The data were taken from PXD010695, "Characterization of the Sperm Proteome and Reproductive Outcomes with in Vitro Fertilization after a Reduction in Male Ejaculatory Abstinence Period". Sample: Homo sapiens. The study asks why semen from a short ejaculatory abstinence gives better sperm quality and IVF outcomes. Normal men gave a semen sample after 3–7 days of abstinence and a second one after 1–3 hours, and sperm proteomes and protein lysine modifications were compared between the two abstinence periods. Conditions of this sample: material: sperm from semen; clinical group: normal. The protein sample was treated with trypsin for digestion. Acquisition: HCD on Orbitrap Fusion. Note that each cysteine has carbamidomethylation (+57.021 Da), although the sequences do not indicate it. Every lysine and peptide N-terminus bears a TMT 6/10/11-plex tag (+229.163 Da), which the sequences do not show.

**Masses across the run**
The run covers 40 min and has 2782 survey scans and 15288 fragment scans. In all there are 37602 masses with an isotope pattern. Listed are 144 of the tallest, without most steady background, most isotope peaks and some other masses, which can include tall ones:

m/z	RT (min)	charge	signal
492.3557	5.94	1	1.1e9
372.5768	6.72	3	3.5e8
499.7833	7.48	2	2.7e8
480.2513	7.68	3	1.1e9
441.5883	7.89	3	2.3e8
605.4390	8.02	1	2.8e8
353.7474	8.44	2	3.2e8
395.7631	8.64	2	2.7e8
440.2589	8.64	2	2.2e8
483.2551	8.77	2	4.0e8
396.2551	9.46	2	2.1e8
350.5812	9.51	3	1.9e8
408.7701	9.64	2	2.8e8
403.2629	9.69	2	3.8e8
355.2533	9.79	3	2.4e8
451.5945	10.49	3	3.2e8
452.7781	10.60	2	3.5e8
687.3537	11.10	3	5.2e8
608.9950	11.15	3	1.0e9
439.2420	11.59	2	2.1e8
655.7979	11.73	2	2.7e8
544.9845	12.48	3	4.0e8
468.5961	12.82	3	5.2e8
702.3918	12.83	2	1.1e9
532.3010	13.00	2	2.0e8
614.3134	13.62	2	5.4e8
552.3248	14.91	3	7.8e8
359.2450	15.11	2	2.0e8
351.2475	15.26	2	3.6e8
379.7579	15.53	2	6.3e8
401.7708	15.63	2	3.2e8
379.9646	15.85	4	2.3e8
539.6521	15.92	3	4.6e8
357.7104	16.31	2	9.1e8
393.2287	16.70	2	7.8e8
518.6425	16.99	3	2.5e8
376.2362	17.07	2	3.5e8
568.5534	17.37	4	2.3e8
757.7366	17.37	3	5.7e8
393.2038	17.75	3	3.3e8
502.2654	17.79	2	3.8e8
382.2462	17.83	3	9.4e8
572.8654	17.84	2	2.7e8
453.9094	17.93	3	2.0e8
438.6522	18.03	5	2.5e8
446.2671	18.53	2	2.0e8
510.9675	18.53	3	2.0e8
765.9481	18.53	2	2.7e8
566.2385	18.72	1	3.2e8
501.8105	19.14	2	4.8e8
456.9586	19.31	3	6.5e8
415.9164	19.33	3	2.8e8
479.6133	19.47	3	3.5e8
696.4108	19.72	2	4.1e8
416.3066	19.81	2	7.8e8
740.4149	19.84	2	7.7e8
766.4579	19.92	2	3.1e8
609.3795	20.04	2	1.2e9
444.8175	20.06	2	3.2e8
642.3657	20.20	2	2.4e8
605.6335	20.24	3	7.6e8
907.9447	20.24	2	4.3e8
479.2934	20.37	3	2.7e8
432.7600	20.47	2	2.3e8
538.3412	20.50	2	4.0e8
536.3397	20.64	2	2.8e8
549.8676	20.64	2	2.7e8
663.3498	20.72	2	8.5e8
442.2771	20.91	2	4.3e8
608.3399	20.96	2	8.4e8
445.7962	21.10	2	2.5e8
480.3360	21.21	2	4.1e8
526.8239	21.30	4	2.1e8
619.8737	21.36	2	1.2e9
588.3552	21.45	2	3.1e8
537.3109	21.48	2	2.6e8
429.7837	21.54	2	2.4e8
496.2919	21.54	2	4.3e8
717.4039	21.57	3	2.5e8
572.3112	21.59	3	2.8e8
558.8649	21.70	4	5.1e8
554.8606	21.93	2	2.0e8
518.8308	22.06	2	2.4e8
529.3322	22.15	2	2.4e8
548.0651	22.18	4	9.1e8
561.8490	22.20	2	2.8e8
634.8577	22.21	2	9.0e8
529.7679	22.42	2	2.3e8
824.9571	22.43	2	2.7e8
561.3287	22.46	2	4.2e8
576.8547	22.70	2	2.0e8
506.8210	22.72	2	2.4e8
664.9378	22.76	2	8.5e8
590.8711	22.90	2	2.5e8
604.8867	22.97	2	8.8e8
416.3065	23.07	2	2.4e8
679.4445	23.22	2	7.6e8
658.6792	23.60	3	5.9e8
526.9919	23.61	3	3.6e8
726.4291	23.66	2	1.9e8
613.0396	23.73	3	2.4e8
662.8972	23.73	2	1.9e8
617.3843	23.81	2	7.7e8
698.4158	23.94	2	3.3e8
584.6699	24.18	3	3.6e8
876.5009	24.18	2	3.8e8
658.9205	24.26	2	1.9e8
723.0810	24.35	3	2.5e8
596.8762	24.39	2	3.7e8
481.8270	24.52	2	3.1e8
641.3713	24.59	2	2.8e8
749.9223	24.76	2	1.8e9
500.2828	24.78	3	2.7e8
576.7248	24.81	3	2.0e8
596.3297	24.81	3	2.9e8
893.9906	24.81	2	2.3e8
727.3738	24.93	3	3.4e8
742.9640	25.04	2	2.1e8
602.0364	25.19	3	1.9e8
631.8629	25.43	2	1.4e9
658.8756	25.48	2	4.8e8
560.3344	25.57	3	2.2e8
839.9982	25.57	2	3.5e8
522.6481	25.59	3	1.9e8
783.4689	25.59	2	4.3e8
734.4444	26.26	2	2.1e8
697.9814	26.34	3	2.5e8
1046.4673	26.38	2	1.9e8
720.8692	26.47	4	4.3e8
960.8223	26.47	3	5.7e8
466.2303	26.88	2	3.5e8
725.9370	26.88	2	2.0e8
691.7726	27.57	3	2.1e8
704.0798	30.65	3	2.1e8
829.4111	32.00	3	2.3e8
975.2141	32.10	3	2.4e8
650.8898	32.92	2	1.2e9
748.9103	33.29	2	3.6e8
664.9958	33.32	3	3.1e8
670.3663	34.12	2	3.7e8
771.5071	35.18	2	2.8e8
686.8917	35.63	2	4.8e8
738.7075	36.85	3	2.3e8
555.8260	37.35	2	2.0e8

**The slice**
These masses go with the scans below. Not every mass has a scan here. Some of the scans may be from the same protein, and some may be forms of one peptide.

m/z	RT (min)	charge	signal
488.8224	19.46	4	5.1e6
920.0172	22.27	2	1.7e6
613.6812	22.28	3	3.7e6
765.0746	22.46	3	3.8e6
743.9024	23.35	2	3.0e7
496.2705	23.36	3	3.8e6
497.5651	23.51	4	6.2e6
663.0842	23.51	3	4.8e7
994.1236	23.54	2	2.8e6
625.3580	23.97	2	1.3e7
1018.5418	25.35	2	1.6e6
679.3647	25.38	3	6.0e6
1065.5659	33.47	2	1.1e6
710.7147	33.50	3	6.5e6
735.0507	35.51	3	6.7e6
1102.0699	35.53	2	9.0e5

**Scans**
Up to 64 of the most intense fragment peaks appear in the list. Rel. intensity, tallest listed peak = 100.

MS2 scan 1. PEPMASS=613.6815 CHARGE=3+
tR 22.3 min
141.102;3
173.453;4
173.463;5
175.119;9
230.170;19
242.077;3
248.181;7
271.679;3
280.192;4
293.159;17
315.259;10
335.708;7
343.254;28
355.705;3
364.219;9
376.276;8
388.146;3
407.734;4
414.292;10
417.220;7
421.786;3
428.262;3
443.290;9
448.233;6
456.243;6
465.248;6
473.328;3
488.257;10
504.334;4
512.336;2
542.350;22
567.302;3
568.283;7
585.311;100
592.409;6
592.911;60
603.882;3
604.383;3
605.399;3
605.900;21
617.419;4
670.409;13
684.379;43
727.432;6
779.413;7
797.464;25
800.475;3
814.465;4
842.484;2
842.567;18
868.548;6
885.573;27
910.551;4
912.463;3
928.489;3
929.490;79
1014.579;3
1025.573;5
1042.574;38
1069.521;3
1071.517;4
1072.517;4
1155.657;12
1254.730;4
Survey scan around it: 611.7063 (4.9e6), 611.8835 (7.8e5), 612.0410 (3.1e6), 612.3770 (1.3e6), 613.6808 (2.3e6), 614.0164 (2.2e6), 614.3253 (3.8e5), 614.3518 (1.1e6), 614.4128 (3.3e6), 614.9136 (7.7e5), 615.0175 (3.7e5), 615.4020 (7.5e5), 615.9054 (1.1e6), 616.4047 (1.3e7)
Assignment: LAQQGSDLIVPAGGQR
Estimated confidence: firm
Close rivals: none close
Source protein: Arfaptin-1 (ARFIP1, P53367)
Fragment ions: 175.12 -> y_1, 230.17 -> cleaved tag, 293.16 -> y_6++, 315.26 -> a_1, 343.25 -> b_1, 388.15 -> internal-QGSD, 414.29 -> b_2, 417.22 -> y_4, 488.26 -> y_5, 542.35 -> b_3, 568.28 -> y_6-NH3, 585.31 -> y_6, 670.41 -> b_4, 684.38 -> y_7, 727.43 -> b_5, 797.46 -> y_8, 814.47 -> b_6, 910.55 -> y_9, 912.46 -> b_7-NH3, 929.49 -> b_7, 1014.58 -> a_8, 1025.57 -> y_10, 1042.57 -> b_8, 1155.66 -> b_9, 1254.73 -> b_10

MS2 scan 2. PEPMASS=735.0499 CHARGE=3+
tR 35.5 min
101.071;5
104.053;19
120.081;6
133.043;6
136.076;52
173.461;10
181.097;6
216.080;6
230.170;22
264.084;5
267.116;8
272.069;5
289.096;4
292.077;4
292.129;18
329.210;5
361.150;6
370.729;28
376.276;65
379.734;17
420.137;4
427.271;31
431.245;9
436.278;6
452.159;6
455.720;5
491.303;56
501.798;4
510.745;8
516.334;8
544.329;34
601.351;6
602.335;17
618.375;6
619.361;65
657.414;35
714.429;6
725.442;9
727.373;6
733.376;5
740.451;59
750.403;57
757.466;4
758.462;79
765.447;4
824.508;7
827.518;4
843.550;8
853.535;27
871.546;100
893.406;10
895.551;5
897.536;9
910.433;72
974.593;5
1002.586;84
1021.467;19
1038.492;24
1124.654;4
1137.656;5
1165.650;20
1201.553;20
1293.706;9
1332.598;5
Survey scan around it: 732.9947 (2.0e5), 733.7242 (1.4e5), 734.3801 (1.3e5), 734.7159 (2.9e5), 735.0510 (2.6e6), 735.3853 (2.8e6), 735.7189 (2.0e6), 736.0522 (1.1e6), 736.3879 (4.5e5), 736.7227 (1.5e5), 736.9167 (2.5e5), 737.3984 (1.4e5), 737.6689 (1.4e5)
Assignment: SNILTLMYQCMQDK
Estimated confidence: firm
Close rivals: none close
Source protein: Transportin-1 (TNPO1, Q92973)
Fragment ions: 101.07 -> Imm-Q, 104.05 -> Imm-M, 133.04 -> Imm-C(cam), 136.08 -> Imm-Y, 230.17 -> cleaved tag, 264.08 -> internal-CM-CO, 289.10 -> internal-QC, 292.08 -> internal-CM, 292.13 -> internal-YQ, 376.28 -> y_1, 420.14 -> internal-QCM, 431.25 -> b_2, 452.16 -> internal-YQC, 455.72 -> y_5++, 491.30 -> y_2, 510.75 -> y_6-H2O++, 516.33 -> a_3, 544.33 -> b_3, 601.35 -> y_3-H2O, 602.34 -> y_3-NH3, 619.36 -> y_3, 657.41 -> b_4, 733.38 -> y_4-NH3, 740.45 -> b_5-H2O, 750.40 -> y_4, 758.46 -> b_5, 843.55 -> a_6, 853.54 -> b_6-H2O, 871.55 -> b_6, 893.41 -> y_5-NH3, 910.43 -> y_5, 974.59 -> a_7, 1002.59 -> b_7, 1021.47 -> y_6-NH3, 1038.49 -> y_6, 1137.66 -> a_8, 1165.65 -> b_8, 1201.55 -> y_7, 1293.71 -> b_9, 1332.60 -> y_8

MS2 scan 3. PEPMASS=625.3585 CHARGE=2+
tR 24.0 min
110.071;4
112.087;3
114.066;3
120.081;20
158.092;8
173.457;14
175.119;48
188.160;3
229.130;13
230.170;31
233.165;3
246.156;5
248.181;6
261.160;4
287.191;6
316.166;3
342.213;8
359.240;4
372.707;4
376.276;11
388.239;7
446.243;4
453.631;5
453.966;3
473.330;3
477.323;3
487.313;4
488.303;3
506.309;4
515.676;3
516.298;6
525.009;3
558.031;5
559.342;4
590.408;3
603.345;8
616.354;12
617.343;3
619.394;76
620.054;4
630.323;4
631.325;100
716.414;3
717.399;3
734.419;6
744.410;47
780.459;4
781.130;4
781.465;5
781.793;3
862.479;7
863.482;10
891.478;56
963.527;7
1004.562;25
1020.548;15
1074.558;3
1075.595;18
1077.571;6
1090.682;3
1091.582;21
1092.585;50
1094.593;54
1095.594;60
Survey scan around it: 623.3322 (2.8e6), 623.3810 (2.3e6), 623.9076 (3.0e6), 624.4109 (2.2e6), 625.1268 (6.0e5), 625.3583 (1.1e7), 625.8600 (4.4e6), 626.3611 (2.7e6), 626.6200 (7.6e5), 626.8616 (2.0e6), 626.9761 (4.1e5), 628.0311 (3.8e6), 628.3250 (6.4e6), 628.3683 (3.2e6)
Assignment: GTQDLFLAR
Estimated confidence: firm
Close rivals: none close
Source protein: Coiled-coil domain-containing protein 27 (CCDC27, Q2M243)
Fragment ions: 112.09 -> Imm-R-NH3, 120.08 -> Imm-F, 158.09 -> y_1-NH3, 175.12 -> y_1, 229.13 -> y_2-NH3, 230.17 -> cleaved tag, 233.17 -> internal-LF-CO, 246.16 -> y_2, 261.16 -> internal-LF, 287.19 -> b_1, 342.21 -> y_3-NH3, 359.24 -> y_3, 388.24 -> b_2, 488.30 -> a_3, 506.31 -> y_4, 516.30 -> b_3, 616.35 -> parent-H2O++, 619.39 -> y_5, 631.33 -> b_4, 716.41 -> y_6-H2O, 717.40 -> y_6-NH3, 734.42 -> y_6, 744.41 -> b_5, 862.48 -> y_7, 863.48 -> a_6, 891.48 -> b_6, 963.53 -> y_8, 1004.56 -> b_7, 1075.60 -> b_8

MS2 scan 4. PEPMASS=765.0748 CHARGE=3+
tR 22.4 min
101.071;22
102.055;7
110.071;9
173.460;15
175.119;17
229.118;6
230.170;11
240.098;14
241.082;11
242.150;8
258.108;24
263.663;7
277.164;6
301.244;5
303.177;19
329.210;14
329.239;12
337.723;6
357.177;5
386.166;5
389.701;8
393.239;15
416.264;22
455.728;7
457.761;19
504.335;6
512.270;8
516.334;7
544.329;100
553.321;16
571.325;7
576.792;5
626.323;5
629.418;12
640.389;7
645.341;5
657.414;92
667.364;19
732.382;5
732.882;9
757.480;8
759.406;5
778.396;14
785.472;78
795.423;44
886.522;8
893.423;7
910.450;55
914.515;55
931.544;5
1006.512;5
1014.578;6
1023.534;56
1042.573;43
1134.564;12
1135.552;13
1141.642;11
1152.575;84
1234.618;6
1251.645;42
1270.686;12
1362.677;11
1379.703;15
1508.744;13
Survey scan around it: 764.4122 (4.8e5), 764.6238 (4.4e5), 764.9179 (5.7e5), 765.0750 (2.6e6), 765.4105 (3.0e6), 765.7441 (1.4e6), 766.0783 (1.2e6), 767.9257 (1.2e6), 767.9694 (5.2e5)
Assignment: VSQLQEQVELDQNHLQR
Estimated confidence: firm
Close rivals: none close
Source protein: Coiled-coil domain-containing protein 27 (CCDC27, Q2M243)
Fragment ions: 101.07 -> Imm-Q, 102.06 -> Imm-E, 110.07 -> Imm-H, 175.12 -> y_1, 229.12 -> internal-VE, 230.17 -> cleaved tag, 240.10 -> internal-QE-H2O, 242.15 -> internal-QL, 258.11 -> internal-QE, 277.16 -> y_4++, 301.24 -> a_1, 303.18 -> y_2, 329.24 -> b_1, 357.18 -> internal-EQV, 386.17 -> internal-QEQ, 389.70 -> y_6-NH3++, 455.73 -> y_7++, 512.27 -> y_8++, 516.33 -> a_3, 544.33 -> b_3, 553.32 -> y_4, 576.79 -> y_9++, 626.32 -> y_10++, 629.42 -> a_4, 640.39 -> b_4-NH3, 657.41 -> b_4, 667.36 -> y_5, 757.48 -> a_5, 759.41 -> parent-NH3+++, 778.40 -> y_6-NH3, 785.47 -> b_5, 795.42 -> y_6, 886.52 -> a_6, 893.42 -> y_7-NH3, 910.45 -> y_7, 914.52 -> b_6, 1006.51 -> y_8-NH3, 1014.58 -> a_7, 1023.53 -> y_8, 1042.57 -> b_7, 1134.56 -> y_9-H2O, 1135.55 -> y_9-NH3, 1141.64 -> b_8, 1152.58 -> y_9, 1234.62 -> y_10-NH3, 1251.65 -> y_10, 1270.69 -> b_9, 1362.68 -> y_11-NH3, 1379.70 -> y_11, 1508.74 -> y_12

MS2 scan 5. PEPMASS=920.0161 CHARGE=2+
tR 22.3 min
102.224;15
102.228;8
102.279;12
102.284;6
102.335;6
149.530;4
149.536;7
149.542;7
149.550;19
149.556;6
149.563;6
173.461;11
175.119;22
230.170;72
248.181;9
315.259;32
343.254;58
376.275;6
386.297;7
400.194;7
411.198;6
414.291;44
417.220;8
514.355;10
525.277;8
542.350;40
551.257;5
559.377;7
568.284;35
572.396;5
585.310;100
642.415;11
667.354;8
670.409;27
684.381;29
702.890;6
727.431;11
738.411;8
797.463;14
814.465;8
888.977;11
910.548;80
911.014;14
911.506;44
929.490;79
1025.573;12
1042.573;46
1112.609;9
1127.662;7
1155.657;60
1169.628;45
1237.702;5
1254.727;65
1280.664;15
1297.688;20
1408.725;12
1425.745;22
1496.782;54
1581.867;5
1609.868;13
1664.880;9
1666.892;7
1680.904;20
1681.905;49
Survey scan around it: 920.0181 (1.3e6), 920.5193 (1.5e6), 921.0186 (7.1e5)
The same neutral mass as scan 1, at another charge and at about the same time. The peaks in common include scan 1's b_10, y_1, y_4, y_6, y_7, y_8, y_9 and y_10.
Assignment: LAQQGSDLIVPAGGQR
Estimated confidence: firm
Close rivals: none close
Source protein: Arfaptin-1 (ARFIP1, P53367)
Fragment ions: 175.12 -> y_1, 230.17 -> cleaved tag, 315.26 -> a_1, 343.25 -> b_1, 386.30 -> a_2, 400.19 -> y_4-NH3, 411.20 -> internal-PAGGQ, 414.29 -> b_2, 417.22 -> y_4, 514.36 -> a_3, 542.35 -> b_3, 568.28 -> y_6-NH3, 585.31 -> y_6, 642.42 -> a_4, 667.35 -> y_7-NH3, 670.41 -> b_4, 684.38 -> y_7, 727.43 -> b_5, 797.46 -> y_8, 814.47 -> b_6, 910.55 -> y_9, 911.01 -> parent-H2O++, 911.51 -> parent-NH3++, 929.49 -> b_7, 1025.57 -> y_10, 1042.57 -> b_8, 1112.61 -> y_11, 1127.66 -> a_9, 1155.66 -> b_9, 1169.63 -> y_12, 1237.70 -> b_10-NH3, 1254.73 -> b_10, 1280.66 -> y_13-NH3, 1297.69 -> y_13, 1408.73 -> y_14-NH3, 1425.75 -> y_14, 1496.78 -> y_15

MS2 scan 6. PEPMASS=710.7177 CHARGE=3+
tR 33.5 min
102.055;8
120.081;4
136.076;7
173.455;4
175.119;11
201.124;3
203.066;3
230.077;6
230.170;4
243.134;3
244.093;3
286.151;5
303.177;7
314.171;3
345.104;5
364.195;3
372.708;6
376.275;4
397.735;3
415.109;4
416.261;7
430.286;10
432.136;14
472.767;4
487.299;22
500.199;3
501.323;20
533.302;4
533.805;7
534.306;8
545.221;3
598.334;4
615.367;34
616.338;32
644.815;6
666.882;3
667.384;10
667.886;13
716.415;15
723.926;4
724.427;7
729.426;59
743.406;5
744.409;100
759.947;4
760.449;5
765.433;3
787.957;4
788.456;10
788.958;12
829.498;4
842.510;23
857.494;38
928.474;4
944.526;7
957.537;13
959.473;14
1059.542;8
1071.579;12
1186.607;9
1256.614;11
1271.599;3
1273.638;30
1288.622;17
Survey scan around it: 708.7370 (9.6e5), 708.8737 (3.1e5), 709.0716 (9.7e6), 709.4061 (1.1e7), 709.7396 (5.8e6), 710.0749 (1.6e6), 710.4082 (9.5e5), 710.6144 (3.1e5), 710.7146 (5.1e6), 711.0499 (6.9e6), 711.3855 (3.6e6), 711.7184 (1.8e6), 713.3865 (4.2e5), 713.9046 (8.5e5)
Assignment: SLANEISDNDILEALQR
Estimated confidence: good
Close rivals: none close
Source protein: Coiled-coil domain-containing protein 27 (CCDC27, Q2M243)
Fragment ions: 102.06 -> Imm-E, 175.12 -> y_1, 201.12 -> internal-IS, 203.07 -> internal-SD, 230.08 -> internal-DN, 230.17 -> cleaved tag, 243.13 -> internal-EI, 244.09 -> internal-NE, 286.15 -> y_2-NH3, 303.18 -> y_2, 314.17 -> internal-LEA, 345.10 -> internal-DND, 416.26 -> y_3, 430.29 -> b_2, 432.14 -> internal-SDND, 487.30 -> y_4, 501.32 -> b_3, 598.33 -> b_4-NH3, 615.37 -> b_4, 616.34 -> y_5, 716.42 -> a_5, 729.43 -> y_6, 744.41 -> b_5, 829.50 -> a_6, 842.51 -> y_7, 857.49 -> b_6, 944.53 -> b_7, 957.54 -> y_8, 1059.54 -> b_8, 1071.58 -> y_9, 1186.61 -> y_10, 1256.61 -> y_11-NH3, 1271.60 -> b_10-NH3, 1273.64 -> y_11, 1288.62 -> b_10

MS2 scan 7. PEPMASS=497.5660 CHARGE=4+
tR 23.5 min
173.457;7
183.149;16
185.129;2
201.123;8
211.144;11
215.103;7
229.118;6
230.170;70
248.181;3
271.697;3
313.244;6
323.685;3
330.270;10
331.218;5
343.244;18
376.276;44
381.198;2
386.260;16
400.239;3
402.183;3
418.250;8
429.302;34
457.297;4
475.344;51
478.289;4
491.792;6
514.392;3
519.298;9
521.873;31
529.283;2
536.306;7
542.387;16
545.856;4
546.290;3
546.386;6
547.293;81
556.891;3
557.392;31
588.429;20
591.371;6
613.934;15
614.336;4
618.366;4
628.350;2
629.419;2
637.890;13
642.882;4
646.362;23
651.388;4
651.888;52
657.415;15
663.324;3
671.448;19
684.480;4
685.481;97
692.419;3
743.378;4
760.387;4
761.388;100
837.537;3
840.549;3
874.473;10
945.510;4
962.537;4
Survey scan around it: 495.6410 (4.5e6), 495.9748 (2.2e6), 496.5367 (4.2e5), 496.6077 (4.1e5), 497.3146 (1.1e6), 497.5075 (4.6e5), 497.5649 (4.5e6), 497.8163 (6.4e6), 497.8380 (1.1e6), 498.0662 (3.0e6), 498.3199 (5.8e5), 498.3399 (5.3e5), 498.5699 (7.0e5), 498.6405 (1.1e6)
Assignment: TSEVDLAKPLVK
Estimated confidence: firm
Close rivals: none close
Source protein: Programmed cell death 6-interacting protein (PDCD6IP, Q8WUM4)
Fragment ions: 183.15 -> internal-PL-CO, 185.13 -> internal-LA, 201.12 -> internal-EV-CO, 211.14 -> internal-PL, 215.10 -> internal-VD, 229.12 -> internal-EV, 230.17 -> cleaved tag, 331.22 -> b_1, 343.24 -> y_4++, 376.28 -> y_1, 400.24 -> b_2-H2O, 418.25 -> b_2, 429.30 -> internal-AK, 475.34 -> y_2, 519.30 -> a_3, 521.87 -> y_5++, 529.28 -> b_3-H2O, 542.39 -> internal-LAK, 547.29 -> b_3, 557.39 -> y_6++, 588.43 -> y_3, 613.93 -> y_7++, 618.37 -> a_4, 628.35 -> b_4-H2O, 642.88 -> b_8-H2O++, 646.36 -> b_4, 651.89 -> b_8++, 657.42 -> internal-DLAK, 671.45 -> y_8++, 685.48 -> y_4, 743.38 -> b_5-H2O, 761.39 -> b_5, 874.47 -> b_6, 945.51 -> b_7

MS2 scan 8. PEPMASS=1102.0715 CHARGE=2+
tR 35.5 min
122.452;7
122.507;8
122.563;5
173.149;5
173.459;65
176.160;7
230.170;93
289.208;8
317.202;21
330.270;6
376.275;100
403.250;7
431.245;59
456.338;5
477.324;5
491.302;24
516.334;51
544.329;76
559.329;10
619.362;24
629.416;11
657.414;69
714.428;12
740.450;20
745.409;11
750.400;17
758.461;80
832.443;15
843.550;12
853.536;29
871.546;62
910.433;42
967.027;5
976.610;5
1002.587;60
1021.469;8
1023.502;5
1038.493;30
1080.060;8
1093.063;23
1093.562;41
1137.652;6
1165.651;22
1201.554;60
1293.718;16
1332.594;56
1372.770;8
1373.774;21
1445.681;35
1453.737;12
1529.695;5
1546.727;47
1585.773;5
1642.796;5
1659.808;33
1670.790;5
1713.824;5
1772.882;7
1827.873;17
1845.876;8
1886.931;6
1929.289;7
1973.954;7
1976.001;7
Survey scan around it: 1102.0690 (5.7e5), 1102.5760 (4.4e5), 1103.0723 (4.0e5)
Same neutral mass as scan 2, in a different charge state and at about the same time. Shared peaks include scan 2's y_1, y_2, y_3, y_4, y_5, y_6, y_7 and y_8.
Assignment: SNILTLMYQCMQDK
Estimated confidence: firm
Close rivals: none close
Source protein: Transportin-1 (TNPO1, Q92973)
Fragment ions: 230.17 -> cleaved tag, 289.21 -> a_1, 317.20 -> b_1, 376.28 -> y_1, 403.25 -> a_2, 431.25 -> b_2, 491.30 -> y_2, 516.33 -> a_3, 544.33 -> b_3, 619.36 -> y_3, 629.42 -> a_4, 657.41 -> b_4, 740.45 -> b_5-H2O, 750.40 -> y_4, 758.46 -> b_5, 843.55 -> a_6, 853.54 -> b_6-H2O, 871.55 -> b_6, 910.43 -> y_5, 1002.59 -> b_7, 1021.47 -> y_6-NH3, 1038.49 -> y_6, 1093.06 -> parent-H2O++, 1093.56 -> parent-NH3++, 1137.65 -> a_8, 1165.65 -> b_8, 1201.55 -> y_7, 1293.72 -> b_9, 1332.59 -> y_8, 1445.68 -> y_9, 1453.74 -> b_10, 1529.70 -> y_10-NH3, 1546.73 -> y_10, 1642.80 -> y_11-NH3, 1659.81 -> y_11, 1772.88 -> y_12, 1827.87 -> b_13, 1886.93 -> y_13

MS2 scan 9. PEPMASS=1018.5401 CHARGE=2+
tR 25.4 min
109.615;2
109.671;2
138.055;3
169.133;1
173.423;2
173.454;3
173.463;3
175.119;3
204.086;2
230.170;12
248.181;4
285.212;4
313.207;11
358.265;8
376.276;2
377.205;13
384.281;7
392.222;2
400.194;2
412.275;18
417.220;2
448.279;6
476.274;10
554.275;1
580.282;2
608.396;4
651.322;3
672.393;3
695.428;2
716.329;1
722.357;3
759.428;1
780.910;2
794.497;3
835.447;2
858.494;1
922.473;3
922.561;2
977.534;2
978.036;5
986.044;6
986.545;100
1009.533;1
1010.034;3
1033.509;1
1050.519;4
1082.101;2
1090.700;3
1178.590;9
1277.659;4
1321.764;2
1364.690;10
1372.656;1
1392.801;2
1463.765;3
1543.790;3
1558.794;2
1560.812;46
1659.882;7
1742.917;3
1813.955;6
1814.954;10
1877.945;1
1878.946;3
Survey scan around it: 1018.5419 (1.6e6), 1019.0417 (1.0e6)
Assignment: M[Oxidation]VPVSVQQSLAAYNQR
Estimated confidence: firm
Close rivals: none close
Source protein: Programmed cell death 6-interacting protein (PDCD6IP, Q8WUM4)
Fragment ions: 175.12 -> y_1, 230.17 -> cleaved tag, 377.21 -> b_1, 400.19 -> y_3-NH3, 412.28 -> b_2-CH4SO, 417.22 -> y_3, 448.28 -> a_2, 476.27 -> b_2, 580.28 -> y_4, 608.40 -> b_4-CH4SO, 651.32 -> y_5, 672.39 -> b_4, 695.43 -> b_5-CH4SO, 722.36 -> y_6, 759.43 -> b_5, 780.91 -> y_14++, 794.50 -> b_6-CH4SO, 835.45 -> y_7, 858.49 -> b_6, 922.47 -> y_8, 922.56 -> b_7-CH4SO, 986.55 -> b_7, 1009.53 -> parent-H2O++, 1010.03 -> parent-NH3++, 1033.51 -> y_9-NH3, 1178.59 -> y_10, 1277.66 -> y_11, 1321.76 -> b_11-CH4SO, 1364.69 -> y_12, 1392.80 -> b_12-CH4SO, 1463.77 -> y_13, 1543.79 -> y_14-NH3, 1560.81 -> y_14, 1659.88 -> y_15

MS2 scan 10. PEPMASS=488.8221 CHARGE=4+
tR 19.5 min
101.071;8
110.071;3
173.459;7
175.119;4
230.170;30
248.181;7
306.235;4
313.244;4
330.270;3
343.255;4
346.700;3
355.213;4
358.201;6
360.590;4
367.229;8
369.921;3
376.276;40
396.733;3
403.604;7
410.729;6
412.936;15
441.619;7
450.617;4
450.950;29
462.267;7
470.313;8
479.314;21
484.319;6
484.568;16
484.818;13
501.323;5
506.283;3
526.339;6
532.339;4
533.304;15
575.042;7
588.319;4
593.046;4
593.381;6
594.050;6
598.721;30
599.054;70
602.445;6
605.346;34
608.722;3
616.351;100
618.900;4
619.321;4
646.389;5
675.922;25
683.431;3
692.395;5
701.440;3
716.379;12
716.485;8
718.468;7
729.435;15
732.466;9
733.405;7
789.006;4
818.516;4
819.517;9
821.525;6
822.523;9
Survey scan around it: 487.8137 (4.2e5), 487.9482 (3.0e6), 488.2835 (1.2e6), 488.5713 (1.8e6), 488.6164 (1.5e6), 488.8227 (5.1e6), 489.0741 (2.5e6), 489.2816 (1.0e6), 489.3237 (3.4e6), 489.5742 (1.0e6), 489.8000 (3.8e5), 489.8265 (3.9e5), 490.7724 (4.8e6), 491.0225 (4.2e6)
Assignment: KKYENILK
Estimated confidence: fair
Close rivals: none close
Source protein: Arfaptin-1 (ARFIP1, P53367), if the peptide is right
Fragment ions: 230.17 -> cleaved tag, 369.92 -> b_3+++, 376.28 -> y_1, 412.94 -> b_4+++, 450.95 -> b_5+++, 484.32 -> parent-H2O++++, 484.57 -> parent-NH3++++, 484.82 -> parent-NH3++++ iso1, 526.34 -> b_7+++, 602.45 -> y_3, 618.90 -> b_4++, 675.92 -> b_5++, 683.43 -> y_7++, 716.49 -> y_4, 732.47 -> b_6++, 789.01 -> b_7++
Another precursor seems to contribute: IGTDIQDNK, charge 3, m/z 487.95; its peaks: 501.32 -> b_3, 605.35 -> y_3, 616.35 -> b_4, 729.44 -> b_5, 733.41 -> y_4

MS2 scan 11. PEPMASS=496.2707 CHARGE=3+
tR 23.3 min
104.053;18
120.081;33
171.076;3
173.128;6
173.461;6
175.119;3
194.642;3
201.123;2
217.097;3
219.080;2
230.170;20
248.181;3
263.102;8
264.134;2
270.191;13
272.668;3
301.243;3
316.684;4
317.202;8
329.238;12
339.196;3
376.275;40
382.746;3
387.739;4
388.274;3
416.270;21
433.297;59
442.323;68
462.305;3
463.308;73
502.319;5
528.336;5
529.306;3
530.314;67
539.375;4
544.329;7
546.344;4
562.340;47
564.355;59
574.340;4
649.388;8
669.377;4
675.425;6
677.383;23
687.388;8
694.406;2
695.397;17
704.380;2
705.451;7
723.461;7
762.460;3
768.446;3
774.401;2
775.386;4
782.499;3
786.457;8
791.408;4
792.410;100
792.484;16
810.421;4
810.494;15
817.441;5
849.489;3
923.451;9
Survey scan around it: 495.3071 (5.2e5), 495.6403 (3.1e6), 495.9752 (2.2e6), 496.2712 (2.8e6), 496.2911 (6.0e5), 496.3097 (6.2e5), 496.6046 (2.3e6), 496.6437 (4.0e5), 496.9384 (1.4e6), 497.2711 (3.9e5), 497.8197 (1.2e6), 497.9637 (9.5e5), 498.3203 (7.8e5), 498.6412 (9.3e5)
Assignment: SVNFDMTSK
Estimated confidence: firm
Close rivals: none close
Source protein: Programmed cell death 6-interacting protein (PDCD6IP, Q8WUM4)
Fragment ions: 104.05 -> Imm-M, 120.08 -> Imm-F, 230.17 -> cleaved tag, 263.10 -> internal-FD, 317.20 -> b_1, 339.20 -> y_4-H2O++, 376.28 -> y_1, 388.27 -> a_2, 416.27 -> b_2, 463.31 -> y_2, 502.32 -> a_3, 530.31 -> b_3, 546.34 -> y_3-H2O, 564.36 -> y_3, 649.39 -> a_4, 677.38 -> b_4, 695.40 -> y_4, 774.40 -> b_5-H2O, 775.39 -> b_5-NH3, 792.41 -> b_5, 810.42 -> y_5, 923.45 -> b_6
Another precursor seems to contribute: VLPPSSLEGK, charge 3, m/z 495.64; its peaks: 433.30 -> y_2, 442.32 -> b_2, 539.38 -> b_3, 562.34 -> y_3, 675.43 -> y_4, 723.46 -> b_5, 762.46 -> y_5, 810.49 -> b_6, 849.49 -> y_6

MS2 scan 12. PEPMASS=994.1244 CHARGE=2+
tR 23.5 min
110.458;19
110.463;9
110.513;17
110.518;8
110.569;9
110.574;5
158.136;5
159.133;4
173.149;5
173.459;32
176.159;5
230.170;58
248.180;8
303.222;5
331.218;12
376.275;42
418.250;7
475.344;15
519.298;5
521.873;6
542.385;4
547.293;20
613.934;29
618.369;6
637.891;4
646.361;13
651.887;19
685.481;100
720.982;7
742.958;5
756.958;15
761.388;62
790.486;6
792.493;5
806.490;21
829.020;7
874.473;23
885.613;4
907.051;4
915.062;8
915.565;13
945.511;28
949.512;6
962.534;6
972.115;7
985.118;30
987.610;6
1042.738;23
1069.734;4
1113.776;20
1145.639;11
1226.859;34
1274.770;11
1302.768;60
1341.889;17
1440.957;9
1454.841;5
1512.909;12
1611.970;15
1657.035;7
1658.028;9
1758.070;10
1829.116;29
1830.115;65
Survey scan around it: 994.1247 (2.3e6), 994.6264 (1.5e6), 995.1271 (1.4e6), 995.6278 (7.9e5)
Same neutral mass as scan 7, at another charge and at about the same time. Shared peaks include that scan's b_5, b_6, b_7, b_8++, y_1, y_2, y_4 and y_7++.
Assignment: TSEVDLAKPLVK
Estimated confidence: firm
Close rivals: none close
Source protein: Programmed cell death 6-interacting protein (PDCD6IP, Q8WUM4)
Fragment ions: 230.17 -> cleaved tag, 303.22 -> a_1, 331.22 -> b_1, 376.28 -> y_1, 418.25 -> b_2, 475.34 -> y_2, 519.30 -> a_3, 542.39 -> internal-LAK, 547.29 -> b_3, 613.93 -> y_7++, 618.37 -> a_4, 646.36 -> b_4, 651.89 -> b_8++, 685.48 -> y_4, 720.98 -> y_9++, 756.96 -> b_10++, 761.39 -> b_5, 806.49 -> b_11++, 829.02 -> y_11++, 874.47 -> b_6, 945.51 -> b_7, 985.12 -> parent-H2O++, 1042.74 -> y_5, 1113.78 -> y_6, 1226.86 -> y_7, 1274.77 -> a_8, 1302.77 -> b_8, 1341.89 -> y_8, 1440.96 -> y_9, 1512.91 -> b_10, 1611.97 -> b_11, 1657.04 -> y_11, 1658.03 -> y_11 iso1

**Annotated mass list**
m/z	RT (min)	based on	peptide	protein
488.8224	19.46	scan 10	KKYENILK (uncertain)	ARFIP1, if the peptide is right
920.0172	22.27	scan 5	LAQQGSDLIVPAGGQR	ARFIP1
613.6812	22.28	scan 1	LAQQGSDLIVPAGGQR	ARFIP1
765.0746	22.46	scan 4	VSQLQEQVELDQNHLQR	CCDC27
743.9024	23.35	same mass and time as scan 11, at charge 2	SVNFDMTSK	PDCD6IP
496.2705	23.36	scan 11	SVNFDMTSK	PDCD6IP
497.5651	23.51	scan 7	TSEVDLAKPLVK	PDCD6IP
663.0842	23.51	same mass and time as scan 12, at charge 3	TSEVDLAKPLVK	PDCD6IP
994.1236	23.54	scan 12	TSEVDLAKPLVK	PDCD6IP
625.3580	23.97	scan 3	GTQDLFLAR	CCDC27
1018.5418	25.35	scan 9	M[Oxidation]VPVSVQQSLAAYNQR	PDCD6IP
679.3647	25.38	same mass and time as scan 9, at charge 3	M[Oxidation]VPVSVQQSLAAYNQR	PDCD6IP
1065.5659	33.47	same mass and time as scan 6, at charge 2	SLANEISDNDILEALQR	CCDC27
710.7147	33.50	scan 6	SLANEISDNDILEALQR	CCDC27
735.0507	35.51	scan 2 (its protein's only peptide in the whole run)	SNILTLMYQCMQDK	TNPO1 (rests on one peptide)
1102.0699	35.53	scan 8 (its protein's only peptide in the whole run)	SNILTLMYQCMQDK	TNPO1 (rests on one peptide)

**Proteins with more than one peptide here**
- Scans 3, 4 and 6: 3 peptides of Coiled-coil domain-containing protein 27 (CCDC27, Q2M243). These scans cover residues 168-176, 533-549 and 601-617 of its 656 residues.
- Scans 7, 9, 11 and 12: 3 peptides of Programmed cell death 6-interacting protein (PDCD6IP, Q8WUM4). These scans cover residues 12-23, 358-373 and 575-583 of its 868 residues.